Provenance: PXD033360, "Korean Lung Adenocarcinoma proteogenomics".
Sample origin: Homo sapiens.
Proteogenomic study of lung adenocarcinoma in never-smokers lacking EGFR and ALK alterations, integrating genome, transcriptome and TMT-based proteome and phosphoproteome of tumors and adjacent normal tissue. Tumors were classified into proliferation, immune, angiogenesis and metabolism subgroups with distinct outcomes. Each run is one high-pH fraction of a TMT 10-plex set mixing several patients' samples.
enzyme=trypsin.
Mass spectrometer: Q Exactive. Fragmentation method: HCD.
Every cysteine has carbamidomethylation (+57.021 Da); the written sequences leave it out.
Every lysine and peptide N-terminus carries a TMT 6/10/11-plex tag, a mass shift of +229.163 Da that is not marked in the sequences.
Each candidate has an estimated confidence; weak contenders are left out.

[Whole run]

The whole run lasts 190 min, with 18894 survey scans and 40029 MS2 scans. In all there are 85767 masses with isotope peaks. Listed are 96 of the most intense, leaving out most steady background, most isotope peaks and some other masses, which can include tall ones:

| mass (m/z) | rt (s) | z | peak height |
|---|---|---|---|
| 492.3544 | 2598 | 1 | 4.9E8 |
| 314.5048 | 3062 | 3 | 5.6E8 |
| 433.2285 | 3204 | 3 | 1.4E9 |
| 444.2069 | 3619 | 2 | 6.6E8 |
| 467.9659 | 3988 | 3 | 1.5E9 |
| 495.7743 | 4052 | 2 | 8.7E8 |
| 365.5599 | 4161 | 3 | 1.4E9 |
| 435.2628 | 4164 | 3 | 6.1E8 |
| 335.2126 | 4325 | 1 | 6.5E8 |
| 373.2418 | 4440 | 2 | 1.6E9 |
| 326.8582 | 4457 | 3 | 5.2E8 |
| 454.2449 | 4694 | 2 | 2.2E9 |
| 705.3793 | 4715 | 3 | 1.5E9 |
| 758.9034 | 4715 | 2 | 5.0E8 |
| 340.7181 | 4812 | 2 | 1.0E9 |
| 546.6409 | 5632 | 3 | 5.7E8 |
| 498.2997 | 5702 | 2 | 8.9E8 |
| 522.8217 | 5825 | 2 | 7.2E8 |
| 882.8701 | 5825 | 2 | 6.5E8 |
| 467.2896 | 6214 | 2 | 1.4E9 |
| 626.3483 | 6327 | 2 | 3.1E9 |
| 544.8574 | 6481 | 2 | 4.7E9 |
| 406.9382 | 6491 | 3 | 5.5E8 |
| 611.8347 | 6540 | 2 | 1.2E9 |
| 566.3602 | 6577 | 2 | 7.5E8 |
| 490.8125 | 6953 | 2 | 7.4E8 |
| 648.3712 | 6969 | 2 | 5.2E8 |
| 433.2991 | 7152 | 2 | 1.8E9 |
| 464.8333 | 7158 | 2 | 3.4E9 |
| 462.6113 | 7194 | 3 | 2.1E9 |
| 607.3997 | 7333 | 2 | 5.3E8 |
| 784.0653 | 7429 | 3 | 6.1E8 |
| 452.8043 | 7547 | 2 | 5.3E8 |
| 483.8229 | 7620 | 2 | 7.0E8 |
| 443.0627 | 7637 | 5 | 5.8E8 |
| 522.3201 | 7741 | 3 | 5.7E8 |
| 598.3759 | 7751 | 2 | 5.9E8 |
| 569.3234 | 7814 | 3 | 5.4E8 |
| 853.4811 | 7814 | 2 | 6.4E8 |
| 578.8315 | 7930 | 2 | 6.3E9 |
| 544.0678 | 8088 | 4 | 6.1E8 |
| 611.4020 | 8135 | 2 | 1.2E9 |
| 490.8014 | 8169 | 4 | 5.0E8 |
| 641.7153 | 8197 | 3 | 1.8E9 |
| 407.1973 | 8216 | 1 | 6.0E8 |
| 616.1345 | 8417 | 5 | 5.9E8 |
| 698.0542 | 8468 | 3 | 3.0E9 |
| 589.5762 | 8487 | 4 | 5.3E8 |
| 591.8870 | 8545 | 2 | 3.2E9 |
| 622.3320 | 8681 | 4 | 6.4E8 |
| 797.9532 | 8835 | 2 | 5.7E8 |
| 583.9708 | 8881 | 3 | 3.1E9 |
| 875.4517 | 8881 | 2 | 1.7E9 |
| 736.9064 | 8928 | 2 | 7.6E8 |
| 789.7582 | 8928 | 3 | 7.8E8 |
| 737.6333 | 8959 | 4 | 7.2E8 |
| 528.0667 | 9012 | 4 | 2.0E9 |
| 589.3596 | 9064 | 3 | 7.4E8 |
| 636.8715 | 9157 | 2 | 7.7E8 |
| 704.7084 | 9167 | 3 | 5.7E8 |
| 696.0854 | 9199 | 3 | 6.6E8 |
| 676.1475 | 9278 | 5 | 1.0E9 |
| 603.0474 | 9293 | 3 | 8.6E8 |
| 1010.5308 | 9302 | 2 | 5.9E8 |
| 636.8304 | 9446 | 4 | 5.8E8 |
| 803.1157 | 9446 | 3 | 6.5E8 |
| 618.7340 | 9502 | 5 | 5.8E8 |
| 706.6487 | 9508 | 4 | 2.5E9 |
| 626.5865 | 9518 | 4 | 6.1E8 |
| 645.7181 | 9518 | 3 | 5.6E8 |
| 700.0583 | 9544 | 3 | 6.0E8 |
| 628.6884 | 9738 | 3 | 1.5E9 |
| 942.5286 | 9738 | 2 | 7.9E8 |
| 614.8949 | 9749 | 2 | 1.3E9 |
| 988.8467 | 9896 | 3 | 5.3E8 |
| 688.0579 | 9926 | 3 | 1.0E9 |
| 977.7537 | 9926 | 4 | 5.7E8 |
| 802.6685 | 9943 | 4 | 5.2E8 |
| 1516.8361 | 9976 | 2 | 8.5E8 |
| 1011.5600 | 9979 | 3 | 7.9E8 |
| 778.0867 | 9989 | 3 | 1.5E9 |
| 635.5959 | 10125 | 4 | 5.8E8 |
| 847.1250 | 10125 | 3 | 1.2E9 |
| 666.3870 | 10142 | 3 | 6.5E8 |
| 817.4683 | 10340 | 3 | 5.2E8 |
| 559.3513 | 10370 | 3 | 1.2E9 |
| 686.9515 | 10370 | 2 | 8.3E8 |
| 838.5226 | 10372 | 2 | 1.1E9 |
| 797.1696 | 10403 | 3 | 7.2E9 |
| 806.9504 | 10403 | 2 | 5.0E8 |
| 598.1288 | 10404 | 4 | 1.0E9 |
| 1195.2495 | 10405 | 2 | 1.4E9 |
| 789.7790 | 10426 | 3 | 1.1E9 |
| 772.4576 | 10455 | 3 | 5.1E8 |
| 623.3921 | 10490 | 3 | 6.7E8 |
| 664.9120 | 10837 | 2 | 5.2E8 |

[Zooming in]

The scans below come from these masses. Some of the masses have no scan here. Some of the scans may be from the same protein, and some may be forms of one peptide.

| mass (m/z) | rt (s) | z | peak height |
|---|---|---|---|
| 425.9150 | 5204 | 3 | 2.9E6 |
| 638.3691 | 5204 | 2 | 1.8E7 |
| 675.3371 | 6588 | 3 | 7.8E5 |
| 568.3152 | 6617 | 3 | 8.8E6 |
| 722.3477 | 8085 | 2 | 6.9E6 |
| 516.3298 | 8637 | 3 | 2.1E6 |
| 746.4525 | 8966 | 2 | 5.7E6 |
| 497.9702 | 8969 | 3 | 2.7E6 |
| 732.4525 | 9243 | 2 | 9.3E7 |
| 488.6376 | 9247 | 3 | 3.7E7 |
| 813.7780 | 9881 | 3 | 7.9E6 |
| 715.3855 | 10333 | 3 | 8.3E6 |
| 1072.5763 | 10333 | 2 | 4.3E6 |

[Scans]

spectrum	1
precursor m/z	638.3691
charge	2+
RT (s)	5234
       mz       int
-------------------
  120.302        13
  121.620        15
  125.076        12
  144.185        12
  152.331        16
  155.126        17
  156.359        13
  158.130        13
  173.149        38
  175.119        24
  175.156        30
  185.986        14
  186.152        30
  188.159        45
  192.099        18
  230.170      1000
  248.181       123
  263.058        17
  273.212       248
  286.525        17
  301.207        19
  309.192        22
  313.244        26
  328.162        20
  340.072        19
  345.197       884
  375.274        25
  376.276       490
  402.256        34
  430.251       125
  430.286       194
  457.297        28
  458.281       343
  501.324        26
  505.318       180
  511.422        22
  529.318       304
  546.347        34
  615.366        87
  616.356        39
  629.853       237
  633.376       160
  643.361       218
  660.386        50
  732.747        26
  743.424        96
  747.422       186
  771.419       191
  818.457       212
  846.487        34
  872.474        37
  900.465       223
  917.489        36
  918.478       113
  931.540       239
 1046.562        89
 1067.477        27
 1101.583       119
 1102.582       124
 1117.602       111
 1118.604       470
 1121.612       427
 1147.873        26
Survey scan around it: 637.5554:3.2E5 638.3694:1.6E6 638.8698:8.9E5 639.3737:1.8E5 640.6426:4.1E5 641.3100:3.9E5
Potential peptides:
#1 DIANQEK 99%
Annotated peaks: 230.17 cleaved tag | 345.20 b1 | 376.28 y1 | 430.29 a2 | 458.28 b2 | 501.32 a3 | 505.32 y2 | 529.32 b3 | 615.37 y3-18 | 616.36 y3-17 | 629.85 prec-17^2+ | 633.38 y3 | 643.36 b4 | 743.42 a5 | 747.42 y4 | 771.42 b5 | 818.46 y5 | 900.47 b6 | 931.54 y6

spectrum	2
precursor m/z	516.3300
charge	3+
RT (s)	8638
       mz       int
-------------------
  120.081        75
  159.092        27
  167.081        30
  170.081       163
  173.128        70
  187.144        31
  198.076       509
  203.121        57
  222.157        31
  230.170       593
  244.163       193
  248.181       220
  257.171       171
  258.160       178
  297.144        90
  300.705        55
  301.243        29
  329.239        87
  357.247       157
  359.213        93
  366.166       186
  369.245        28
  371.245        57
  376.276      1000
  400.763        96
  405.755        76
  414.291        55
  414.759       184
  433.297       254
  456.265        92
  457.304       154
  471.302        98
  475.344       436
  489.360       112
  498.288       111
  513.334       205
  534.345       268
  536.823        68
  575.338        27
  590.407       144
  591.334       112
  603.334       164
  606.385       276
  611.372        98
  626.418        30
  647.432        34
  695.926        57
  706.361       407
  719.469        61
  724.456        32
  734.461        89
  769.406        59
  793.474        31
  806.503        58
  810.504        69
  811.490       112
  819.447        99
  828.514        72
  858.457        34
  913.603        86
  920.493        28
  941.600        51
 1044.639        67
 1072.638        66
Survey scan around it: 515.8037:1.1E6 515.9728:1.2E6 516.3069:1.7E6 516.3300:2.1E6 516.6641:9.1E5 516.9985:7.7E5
Potential peptides:
#1 REILSLMVK 99%
Annotated peaks: 230.17 cleaved tag | 258.16 b2^2+ | 371.25 b4^2+ | 376.28 y1 | 405.76 b5-18^2+ | 414.76 b5^2+ | 471.30 b6^2+ | 475.34 y2 | 498.29 b2-17 | 536.82 b7^2+ | 606.39 y3 | 611.37 b3-17 | 719.47 y4 | 724.46 b4-17 | 806.50 y5 | 810.50 b5-18 | 811.49 b5-17 | 828.51 b5 | 913.60 a6 | 941.60 b6 | 1044.64 a7 | 1072.64 b7

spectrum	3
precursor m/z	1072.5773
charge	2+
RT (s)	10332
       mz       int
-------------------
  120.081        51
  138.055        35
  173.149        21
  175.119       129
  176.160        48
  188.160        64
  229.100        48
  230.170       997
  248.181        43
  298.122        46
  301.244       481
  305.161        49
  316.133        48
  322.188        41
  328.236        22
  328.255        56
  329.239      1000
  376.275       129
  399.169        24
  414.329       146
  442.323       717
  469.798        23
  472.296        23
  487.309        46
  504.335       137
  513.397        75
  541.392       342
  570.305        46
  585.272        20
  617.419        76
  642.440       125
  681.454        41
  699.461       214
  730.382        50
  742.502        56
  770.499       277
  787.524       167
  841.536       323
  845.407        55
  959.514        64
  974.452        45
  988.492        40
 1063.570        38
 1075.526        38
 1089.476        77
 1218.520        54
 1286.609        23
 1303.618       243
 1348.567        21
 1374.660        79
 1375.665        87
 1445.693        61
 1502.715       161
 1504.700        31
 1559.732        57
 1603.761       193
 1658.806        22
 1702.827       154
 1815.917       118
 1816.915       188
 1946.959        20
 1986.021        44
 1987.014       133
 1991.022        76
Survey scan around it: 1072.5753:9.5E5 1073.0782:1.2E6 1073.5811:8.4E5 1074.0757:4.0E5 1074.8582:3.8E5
Potential peptides:
#1 VIVTGAAPMSTSVMTFFR 99%
Annotated peaks: 120.08 F immonium | 175.12 y1 | 229.10 int. PM | 230.17 cleaved tag | 298.12 int. PMS-18 | 301.24 a1 | 305.16 y2-17 | 316.13 int. PMS | 322.19 y2 | 329.24 b1 | 414.33 a2 | 442.32 b2 | 513.40 a3 | 541.39 b3 | 570.31 y4 | 642.44 b4 | 681.45 b5-18 | 699.46 b5 | 742.50 a6 | 770.50 b6 | 841.54 b7 | 988.49 y8 | 1063.57 prec-18^2+ | 1075.53 y9 | 1303.62 y11 | 1374.66 y12 | 1375.67 y12 isotope | 1445.69 y13 | 1502.72 y14 | 1603.76 y15 | 1702.83 y16 | 1815.92 y17 | 1816.92 y17 isotope

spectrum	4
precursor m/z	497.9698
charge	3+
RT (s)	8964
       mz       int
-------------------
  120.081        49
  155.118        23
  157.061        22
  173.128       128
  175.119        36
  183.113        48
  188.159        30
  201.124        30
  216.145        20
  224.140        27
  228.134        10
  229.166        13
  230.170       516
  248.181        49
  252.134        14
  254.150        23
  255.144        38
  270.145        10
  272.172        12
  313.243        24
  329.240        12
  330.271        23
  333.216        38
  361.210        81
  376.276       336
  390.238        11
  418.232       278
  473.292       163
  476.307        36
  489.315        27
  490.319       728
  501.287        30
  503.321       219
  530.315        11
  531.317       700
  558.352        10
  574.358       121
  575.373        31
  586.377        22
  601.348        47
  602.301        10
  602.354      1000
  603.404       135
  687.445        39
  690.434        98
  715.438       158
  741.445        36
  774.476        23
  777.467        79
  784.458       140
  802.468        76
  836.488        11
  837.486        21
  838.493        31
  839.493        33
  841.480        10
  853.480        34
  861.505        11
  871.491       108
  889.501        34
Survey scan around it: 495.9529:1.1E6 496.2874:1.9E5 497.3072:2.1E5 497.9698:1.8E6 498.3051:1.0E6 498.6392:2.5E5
Potential peptides:
#1 MGLALSSLNK 99%
Annotated peaks: 173.13 int. LS-28 | 183.11 int. LS-18 | 201.12 int. LS | 228.13 int. LN | 230.17 cleaved tag | 333.22 a1 | 361.21 b1 | 376.28 y1 | 390.24 a2 | 418.23 b2 | 473.29 y2-17 | 490.32 y2 | 503.32 a3 | 531.32 b3 | 574.36 a4 | 586.38 y3-17 | 602.35 b4 | 603.40 y3 | 687.45 a5 | 690.43 y4 | 715.44 b5 | 774.48 a6 | 777.47 y5 | 784.46 b6-18 | 802.47 b6 | 861.51 a7 | 871.49 b7-18 | 889.50 b7

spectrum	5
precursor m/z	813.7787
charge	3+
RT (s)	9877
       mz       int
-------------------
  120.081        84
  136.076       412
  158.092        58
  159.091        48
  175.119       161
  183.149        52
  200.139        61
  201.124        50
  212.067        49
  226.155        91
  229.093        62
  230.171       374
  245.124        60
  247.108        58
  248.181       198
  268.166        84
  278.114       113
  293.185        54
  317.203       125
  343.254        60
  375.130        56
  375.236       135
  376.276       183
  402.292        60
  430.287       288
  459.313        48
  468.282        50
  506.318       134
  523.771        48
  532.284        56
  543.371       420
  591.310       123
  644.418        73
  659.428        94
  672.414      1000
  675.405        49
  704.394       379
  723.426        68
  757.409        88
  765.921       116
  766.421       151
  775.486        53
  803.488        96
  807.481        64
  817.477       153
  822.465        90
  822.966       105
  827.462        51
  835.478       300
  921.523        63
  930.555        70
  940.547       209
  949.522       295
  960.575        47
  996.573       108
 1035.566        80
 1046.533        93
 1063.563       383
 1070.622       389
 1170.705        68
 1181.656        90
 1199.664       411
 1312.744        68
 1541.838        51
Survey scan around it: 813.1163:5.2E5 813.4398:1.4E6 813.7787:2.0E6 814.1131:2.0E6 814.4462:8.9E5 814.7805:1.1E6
Potential peptides:
#1 SLLEYNNIEGM(+15.99)ILLSELSR 90%
Annotated peaks: 136.08 Y immonium | 158.09 y1-17 | 175.12 y1 | 201.12 int. LS | 229.09 int. NN | 230.17 cleaved tag | 245.12 y2-17 | 278.11 int. YN | 317.20 b1 | 375.24 y3 | 402.29 a2 | 430.29 b2 | 543.37 b3 | 591.31 y5 | 644.42 a4 | 672.41 b4 | 704.39 y6 | 807.48 a5 | 817.48 y7 | 835.48 b5 | 921.52 a6 | 930.56 y8 | 949.52 b6 | 1035.57 a7 | 1046.53 b7-17 | 1063.56 b7 | 1070.62 y10-64 | 1199.66 y11-64 | 1312.74 y12-64

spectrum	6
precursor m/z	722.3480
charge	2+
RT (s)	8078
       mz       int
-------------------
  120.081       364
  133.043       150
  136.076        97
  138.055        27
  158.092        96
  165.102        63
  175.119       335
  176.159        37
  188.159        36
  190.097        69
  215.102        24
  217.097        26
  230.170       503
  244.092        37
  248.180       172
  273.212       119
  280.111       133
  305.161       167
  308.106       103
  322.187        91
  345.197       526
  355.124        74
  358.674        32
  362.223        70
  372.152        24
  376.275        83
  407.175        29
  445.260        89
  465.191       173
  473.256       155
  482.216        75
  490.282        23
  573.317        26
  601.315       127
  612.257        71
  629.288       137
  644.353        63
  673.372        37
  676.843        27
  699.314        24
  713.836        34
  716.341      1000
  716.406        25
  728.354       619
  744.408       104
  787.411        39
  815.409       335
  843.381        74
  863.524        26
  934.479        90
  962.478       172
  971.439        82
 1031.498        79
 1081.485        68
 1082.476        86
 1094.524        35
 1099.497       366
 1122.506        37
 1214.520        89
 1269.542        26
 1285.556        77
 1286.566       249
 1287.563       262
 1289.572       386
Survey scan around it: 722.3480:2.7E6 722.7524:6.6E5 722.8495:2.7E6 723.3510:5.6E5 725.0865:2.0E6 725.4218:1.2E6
Potential peptides:
#1 DQQDVFCFR 99%
Annotated peaks: 120.08 F immonium | 133.04 C(cam) immonium | 158.09 y1-17 | 175.12 y1 | 215.10 int. DV | 230.17 cleaved tag | 244.09 int. QD | 280.11 int. FC-28 | 305.16 y2-17 | 308.11 int. FC | 322.19 y2 | 345.20 b1 | 372.15 int. QQD | 407.18 int. VFC | 445.26 a2 | 465.19 y3-17 | 473.26 b2 | 482.22 y3 | 573.32 a3 | 601.32 b3 | 612.26 y4-17 | 629.29 y4 | 699.31 b4-17 | 713.84 prec-17^2+ | 716.34 b4 | 728.35 y5 | 787.41 a5 | 815.41 b5 | 843.38 y6 | 934.48 a6 | 962.48 b6 | 971.44 y7 | 1081.49 y8-18 | 1082.48 y8-17 | 1099.50 y8 | 1122.51 b7

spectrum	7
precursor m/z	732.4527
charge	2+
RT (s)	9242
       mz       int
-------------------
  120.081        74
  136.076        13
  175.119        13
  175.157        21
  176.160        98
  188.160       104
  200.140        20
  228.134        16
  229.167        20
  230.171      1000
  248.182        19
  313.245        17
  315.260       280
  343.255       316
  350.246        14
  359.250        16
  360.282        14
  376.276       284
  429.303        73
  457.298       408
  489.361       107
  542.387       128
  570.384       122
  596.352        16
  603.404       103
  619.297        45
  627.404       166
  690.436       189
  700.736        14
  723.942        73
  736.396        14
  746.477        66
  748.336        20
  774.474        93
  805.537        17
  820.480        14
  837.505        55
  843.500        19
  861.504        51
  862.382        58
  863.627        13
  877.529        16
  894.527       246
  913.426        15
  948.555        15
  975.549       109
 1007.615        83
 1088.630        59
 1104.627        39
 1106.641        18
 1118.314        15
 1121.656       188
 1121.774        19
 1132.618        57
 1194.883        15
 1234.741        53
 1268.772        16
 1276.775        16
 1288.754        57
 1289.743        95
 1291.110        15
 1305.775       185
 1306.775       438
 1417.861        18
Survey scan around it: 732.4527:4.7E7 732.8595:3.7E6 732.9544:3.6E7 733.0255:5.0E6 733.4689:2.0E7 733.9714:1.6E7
Potential peptides:
#1 INLGFSNLK 99%
Annotated peaks: 120.08 F immonium | 200.14 int. NL-28 | 228.13 int. NL | 230.17 cleaved tag | 315.26 a1 | 343.26 b1 | 359.25 y1-17 | 376.28 y1 | 429.30 a2 | 457.30 b2 | 489.36 y2 | 542.39 a3 | 570.38 b3 | 603.40 y3 | 627.40 b4 | 690.44 y4 | 723.94 prec-17^2+ | 746.48 a5 | 774.47 b5 | 820.48 y5-17 | 837.51 y5 | 843.50 b6-18 | 861.50 b6 | 894.53 y6 | 975.55 b7 | 1007.62 y7 | 1088.63 b8 | 1104.63 y8-17 | 1121.66 y8

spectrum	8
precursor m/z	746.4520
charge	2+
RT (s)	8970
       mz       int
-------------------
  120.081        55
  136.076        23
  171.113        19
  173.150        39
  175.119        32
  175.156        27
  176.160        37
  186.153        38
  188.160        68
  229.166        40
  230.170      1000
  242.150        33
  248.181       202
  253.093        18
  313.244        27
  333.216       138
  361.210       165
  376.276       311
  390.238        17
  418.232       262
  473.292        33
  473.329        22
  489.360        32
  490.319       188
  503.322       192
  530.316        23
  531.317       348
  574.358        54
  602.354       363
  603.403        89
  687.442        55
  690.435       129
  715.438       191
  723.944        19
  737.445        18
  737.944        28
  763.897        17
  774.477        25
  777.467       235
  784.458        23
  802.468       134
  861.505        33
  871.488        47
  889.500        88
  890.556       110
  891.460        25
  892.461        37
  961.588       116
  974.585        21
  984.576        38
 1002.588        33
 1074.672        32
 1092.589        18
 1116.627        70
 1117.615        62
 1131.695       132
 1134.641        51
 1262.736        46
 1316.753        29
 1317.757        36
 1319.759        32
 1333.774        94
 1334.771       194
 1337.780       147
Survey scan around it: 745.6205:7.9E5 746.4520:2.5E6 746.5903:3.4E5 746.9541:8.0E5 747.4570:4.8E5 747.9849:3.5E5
The same neutral mass as scan 4, in a different charge state and at about the same time. Recurring here: scan 4's b5, b6, b7, y1, y2, y3, y4 and y5.
Potential peptides:
#1 MGLALSSLNK 99%
Annotated peaks: 171.11 int. GL | 230.17 cleaved tag | 242.15 int. GLA | 333.22 a1 | 361.21 b1 | 376.28 y1 | 390.24 a2 | 418.23 b2 | 473.29 y2-17 | 490.32 y2 | 503.32 a3 | 531.32 b3 | 574.36 a4 | 602.35 b4 | 603.40 y3 | 687.44 a5 | 690.44 y4 | 715.44 b5 | 737.45 prec-18^2+ | 737.94 prec-17^2+ | 774.48 a6 | 777.47 y5 | 784.46 b6-18 | 802.47 b6 | 861.51 a7 | 871.49 b7-18 | 889.50 b7 | 890.56 y6 | 961.59 y7 | 974.59 a8 | 984.58 b8-18 | 1002.59 b8 | 1074.67 y8 | 1116.63 b9 | 1131.70 y9

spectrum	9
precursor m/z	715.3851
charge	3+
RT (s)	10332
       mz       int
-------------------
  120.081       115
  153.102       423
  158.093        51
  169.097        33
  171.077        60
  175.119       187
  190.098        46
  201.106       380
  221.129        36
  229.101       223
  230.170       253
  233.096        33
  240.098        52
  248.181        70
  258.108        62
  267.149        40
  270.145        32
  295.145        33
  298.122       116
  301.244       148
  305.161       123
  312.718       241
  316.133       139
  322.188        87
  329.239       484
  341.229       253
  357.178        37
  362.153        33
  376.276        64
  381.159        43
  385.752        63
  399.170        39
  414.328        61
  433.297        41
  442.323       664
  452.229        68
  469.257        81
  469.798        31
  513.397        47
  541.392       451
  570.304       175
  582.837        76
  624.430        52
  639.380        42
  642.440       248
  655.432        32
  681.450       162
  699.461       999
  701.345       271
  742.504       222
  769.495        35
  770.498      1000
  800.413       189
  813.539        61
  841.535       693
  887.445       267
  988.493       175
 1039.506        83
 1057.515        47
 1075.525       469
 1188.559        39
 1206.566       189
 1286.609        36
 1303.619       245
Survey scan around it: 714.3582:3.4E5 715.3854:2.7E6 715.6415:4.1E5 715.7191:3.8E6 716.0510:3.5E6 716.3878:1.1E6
Same neutral mass as scan 3, in a different charge state and at about the same time. Shared peaks include scan 3's b6, b7, y1, y2, y4, y8, y9 and y11.
Potential peptides:
#1 VIVTGAAPMSTSVMTFFR 99%
Annotated peaks: 120.08 F immonium | 158.09 y1-17 | 169.10 int. AP | 175.12 y1 | 201.11 int. PM-28 | 229.10 int. PM | 230.17 cleaved tag | 233.10 int. MT | 267.15 int. FF-28 | 295.15 int. FF | 298.12 int. PMS-18 | 301.24 a1 | 305.16 y2-17 | 316.13 int. PMS | 322.19 y2 | 329.24 b1 | 414.33 a2 | 442.32 b2 | 452.23 y3-17 | 469.26 y3 | 513.40 a3 | 541.39 b3 | 570.30 y4 | 624.43 b4-18 | 642.44 b4 | 681.45 b5-18 | 699.46 b5 | 701.35 y5 | 742.50 a6 | 770.50 b6 | 800.41 y6 | 813.54 a7 | 841.54 b7 | 887.45 y7 | 988.49 y8 | 1057.52 y9-18 | 1075.53 y9 | 1188.56 y10-18 | 1206.57 y10 | 1303.62 y11

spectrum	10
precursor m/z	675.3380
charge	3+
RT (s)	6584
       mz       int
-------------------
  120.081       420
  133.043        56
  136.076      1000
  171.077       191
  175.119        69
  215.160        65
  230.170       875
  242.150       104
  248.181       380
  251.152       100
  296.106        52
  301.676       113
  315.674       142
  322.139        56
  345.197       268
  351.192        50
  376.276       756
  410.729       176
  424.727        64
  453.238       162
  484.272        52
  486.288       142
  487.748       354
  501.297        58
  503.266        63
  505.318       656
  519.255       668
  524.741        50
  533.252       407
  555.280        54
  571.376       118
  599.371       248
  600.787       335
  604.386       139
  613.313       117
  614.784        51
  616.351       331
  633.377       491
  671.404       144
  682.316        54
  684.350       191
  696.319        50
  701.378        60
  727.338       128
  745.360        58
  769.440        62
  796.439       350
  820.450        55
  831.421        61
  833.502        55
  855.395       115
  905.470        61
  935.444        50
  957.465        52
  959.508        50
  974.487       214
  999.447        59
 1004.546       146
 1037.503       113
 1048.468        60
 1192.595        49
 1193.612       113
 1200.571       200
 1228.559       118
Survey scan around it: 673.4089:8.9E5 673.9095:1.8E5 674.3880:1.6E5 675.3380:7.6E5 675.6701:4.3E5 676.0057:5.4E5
Potential peptides:
#1 RDEAFGCYYQEK 98%
Annotated peaks: 120.08 F immonium | 133.04 C(cam) immonium | 136.08 Y immonium | 230.17 cleaved tag | 242.15 b2-18^2+ | 251.15 b2^2+ | 315.67 b3^2+ | 351.19 b4^2+ | 376.28 y1 | 424.73 b5^2+ | 453.24 b6^2+ | 484.27 b2-17 | 501.30 b2 | 505.32 y2 | 524.74 b7-17^2+ | 533.25 b7^2+ | 613.31 b3-17 | 614.78 b8^2+ | 616.35 y3-17 | 633.38 y3 | 684.35 b4-17 | 696.32 b9^2+ | 701.38 b4 | 796.44 y4 | 831.42 b5-17 | 905.47 b6 | 959.51 y5 | 1048.47 b7-17 | 1200.57 a8 | 1228.56 b8

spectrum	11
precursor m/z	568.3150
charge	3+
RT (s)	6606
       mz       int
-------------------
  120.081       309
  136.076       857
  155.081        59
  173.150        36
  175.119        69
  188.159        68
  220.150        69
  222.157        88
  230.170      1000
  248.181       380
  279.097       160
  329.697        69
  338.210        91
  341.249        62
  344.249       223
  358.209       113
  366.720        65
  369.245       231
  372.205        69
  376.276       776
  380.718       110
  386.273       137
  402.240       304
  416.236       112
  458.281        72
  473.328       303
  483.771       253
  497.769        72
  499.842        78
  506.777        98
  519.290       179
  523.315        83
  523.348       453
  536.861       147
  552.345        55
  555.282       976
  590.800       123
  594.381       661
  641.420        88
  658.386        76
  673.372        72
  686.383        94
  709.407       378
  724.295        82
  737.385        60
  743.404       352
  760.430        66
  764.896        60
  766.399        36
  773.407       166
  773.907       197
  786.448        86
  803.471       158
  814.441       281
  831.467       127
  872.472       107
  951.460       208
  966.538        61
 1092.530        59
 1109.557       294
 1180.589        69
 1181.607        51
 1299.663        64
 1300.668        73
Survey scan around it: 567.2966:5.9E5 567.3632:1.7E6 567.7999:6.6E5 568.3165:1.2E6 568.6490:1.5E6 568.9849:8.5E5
Potential peptides:
#1 RPGYGAYDAFK 99%
Annotated peaks: 120.08 F immonium | 136.08 Y immonium | 155.08 int. PG | 230.17 cleaved tag | 279.10 int. YD | 372.21 b5-17^2+ | 376.28 y1 | 380.72 b5^2+ | 386.27 b1 | 416.24 b6^2+ | 497.77 b7^2+ | 523.32 b3-17 | 523.35 y2 | 555.28 b8^2+ | 590.80 b9^2+ | 594.38 y3 | 686.38 b4-17 | 709.41 y4 | 743.40 b5-17 | 760.43 b5 | 803.47 a6 | 814.44 b6-17 | 831.47 b6 | 872.47 y5 | 1092.53 b8-17 | 1109.56 b8 | 1180.59 b9 | 1299.66 y10-18 | 1300.67 y10-18 isotope

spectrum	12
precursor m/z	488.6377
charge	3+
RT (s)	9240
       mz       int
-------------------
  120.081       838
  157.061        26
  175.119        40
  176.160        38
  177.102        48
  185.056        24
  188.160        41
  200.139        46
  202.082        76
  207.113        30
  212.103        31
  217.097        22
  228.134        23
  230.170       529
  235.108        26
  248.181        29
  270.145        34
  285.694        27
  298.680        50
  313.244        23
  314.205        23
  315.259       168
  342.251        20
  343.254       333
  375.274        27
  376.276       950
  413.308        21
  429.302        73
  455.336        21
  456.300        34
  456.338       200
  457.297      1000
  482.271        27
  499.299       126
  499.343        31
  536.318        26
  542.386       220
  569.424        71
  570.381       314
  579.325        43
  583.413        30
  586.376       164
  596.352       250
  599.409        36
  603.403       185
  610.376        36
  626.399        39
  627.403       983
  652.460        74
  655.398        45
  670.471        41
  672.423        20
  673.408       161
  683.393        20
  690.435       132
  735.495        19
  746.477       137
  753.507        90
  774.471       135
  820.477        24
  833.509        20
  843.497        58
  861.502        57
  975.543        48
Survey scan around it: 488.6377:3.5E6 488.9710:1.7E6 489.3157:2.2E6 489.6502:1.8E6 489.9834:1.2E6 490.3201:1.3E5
The same neutral mass as scan 7, in a different charge state and at about the same time. The peaks in common include that scan's b3, b4, b5, b6, b7, y1, y3 and y4.
Potential peptides:
#1 INLGFSNLK 99%
Annotated peaks: 120.08 F immonium | 200.14 int. NL-28 | 202.08 int. SN | 207.11 int. FS-28 | 217.10 int. FS-18 | 228.13 int. NL | 230.17 cleaved tag | 235.11 int. FS | 315.26 a1 | 343.25 b1 | 376.28 y1 | 429.30 a2 | 457.30 b2 | 542.39 a3 | 570.38 b3 | 586.38 y3-17 | 599.41 a4 | 603.40 y3 | 610.38 b4-17 | 627.40 b4 | 672.42 y4-18 | 673.41 y4-17 | 690.44 y4 | 746.48 a5 | 774.47 b5 | 820.48 y5-17 | 833.51 a6 | 843.50 b6-18 | 861.50 b6 | 975.54 b7
Apparently also in the isolation window: ILITTVPPNLR/3 at m/z 489.31, with 175.12 y1 | 456.34 b2 | 499.30 y4 | 569.42 b3 | 596.35 y5 | 670.47 b4

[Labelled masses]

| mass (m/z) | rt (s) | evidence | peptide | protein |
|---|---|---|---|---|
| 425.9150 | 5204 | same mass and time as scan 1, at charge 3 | DIANQEK | ARHGEF2 |
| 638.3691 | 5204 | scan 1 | DIANQEK | ARHGEF2 |
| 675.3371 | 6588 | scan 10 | RDEAFGCYYQEK | STAT2 |
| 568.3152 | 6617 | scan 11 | RPGYGAYDAFK | EIF2S1 |
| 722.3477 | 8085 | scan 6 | DQQDVFCFR | STAT2 |
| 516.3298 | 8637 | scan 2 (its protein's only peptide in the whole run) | REILSLMVK | TRAF6 (rests on one peptide) |
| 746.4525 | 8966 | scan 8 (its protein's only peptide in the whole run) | MGLALSSLNK | SGTA (rests on one peptide) |
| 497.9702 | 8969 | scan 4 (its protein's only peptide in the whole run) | MGLALSSLNK | SGTA (rests on one peptide) |
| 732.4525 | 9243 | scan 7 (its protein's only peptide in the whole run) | INLGFSNLK | DMBT1 (rests on one peptide) |
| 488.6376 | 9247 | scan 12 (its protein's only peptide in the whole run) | INLGFSNLK | DMBT1 (rests on one peptide) |
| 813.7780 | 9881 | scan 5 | SLLEYNNIEGM(+15.99)ILLSELSR | EIF2S1 |
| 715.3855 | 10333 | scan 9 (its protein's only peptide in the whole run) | VIVTGAAPMSTSVMTFFR | ACSL5 (rests on one peptide) |
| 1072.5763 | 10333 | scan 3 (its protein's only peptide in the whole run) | VIVTGAAPMSTSVMTFFR | ACSL5 (rests on one peptide) |

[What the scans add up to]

- Scans 5 and 11: 2 peptides of Eukaryotic translation initiation factor 2 subunit 1 (EIF2S1, P05198). These scans cover residues 35-53 and 144-154 of its 315 residues.
- Scans 6 and 10: 2 peptides of Signal transducer and activator of transcription 2 (STAT2, P52630). These scans cover residues 168-176 and 670-681 of its 851 residues.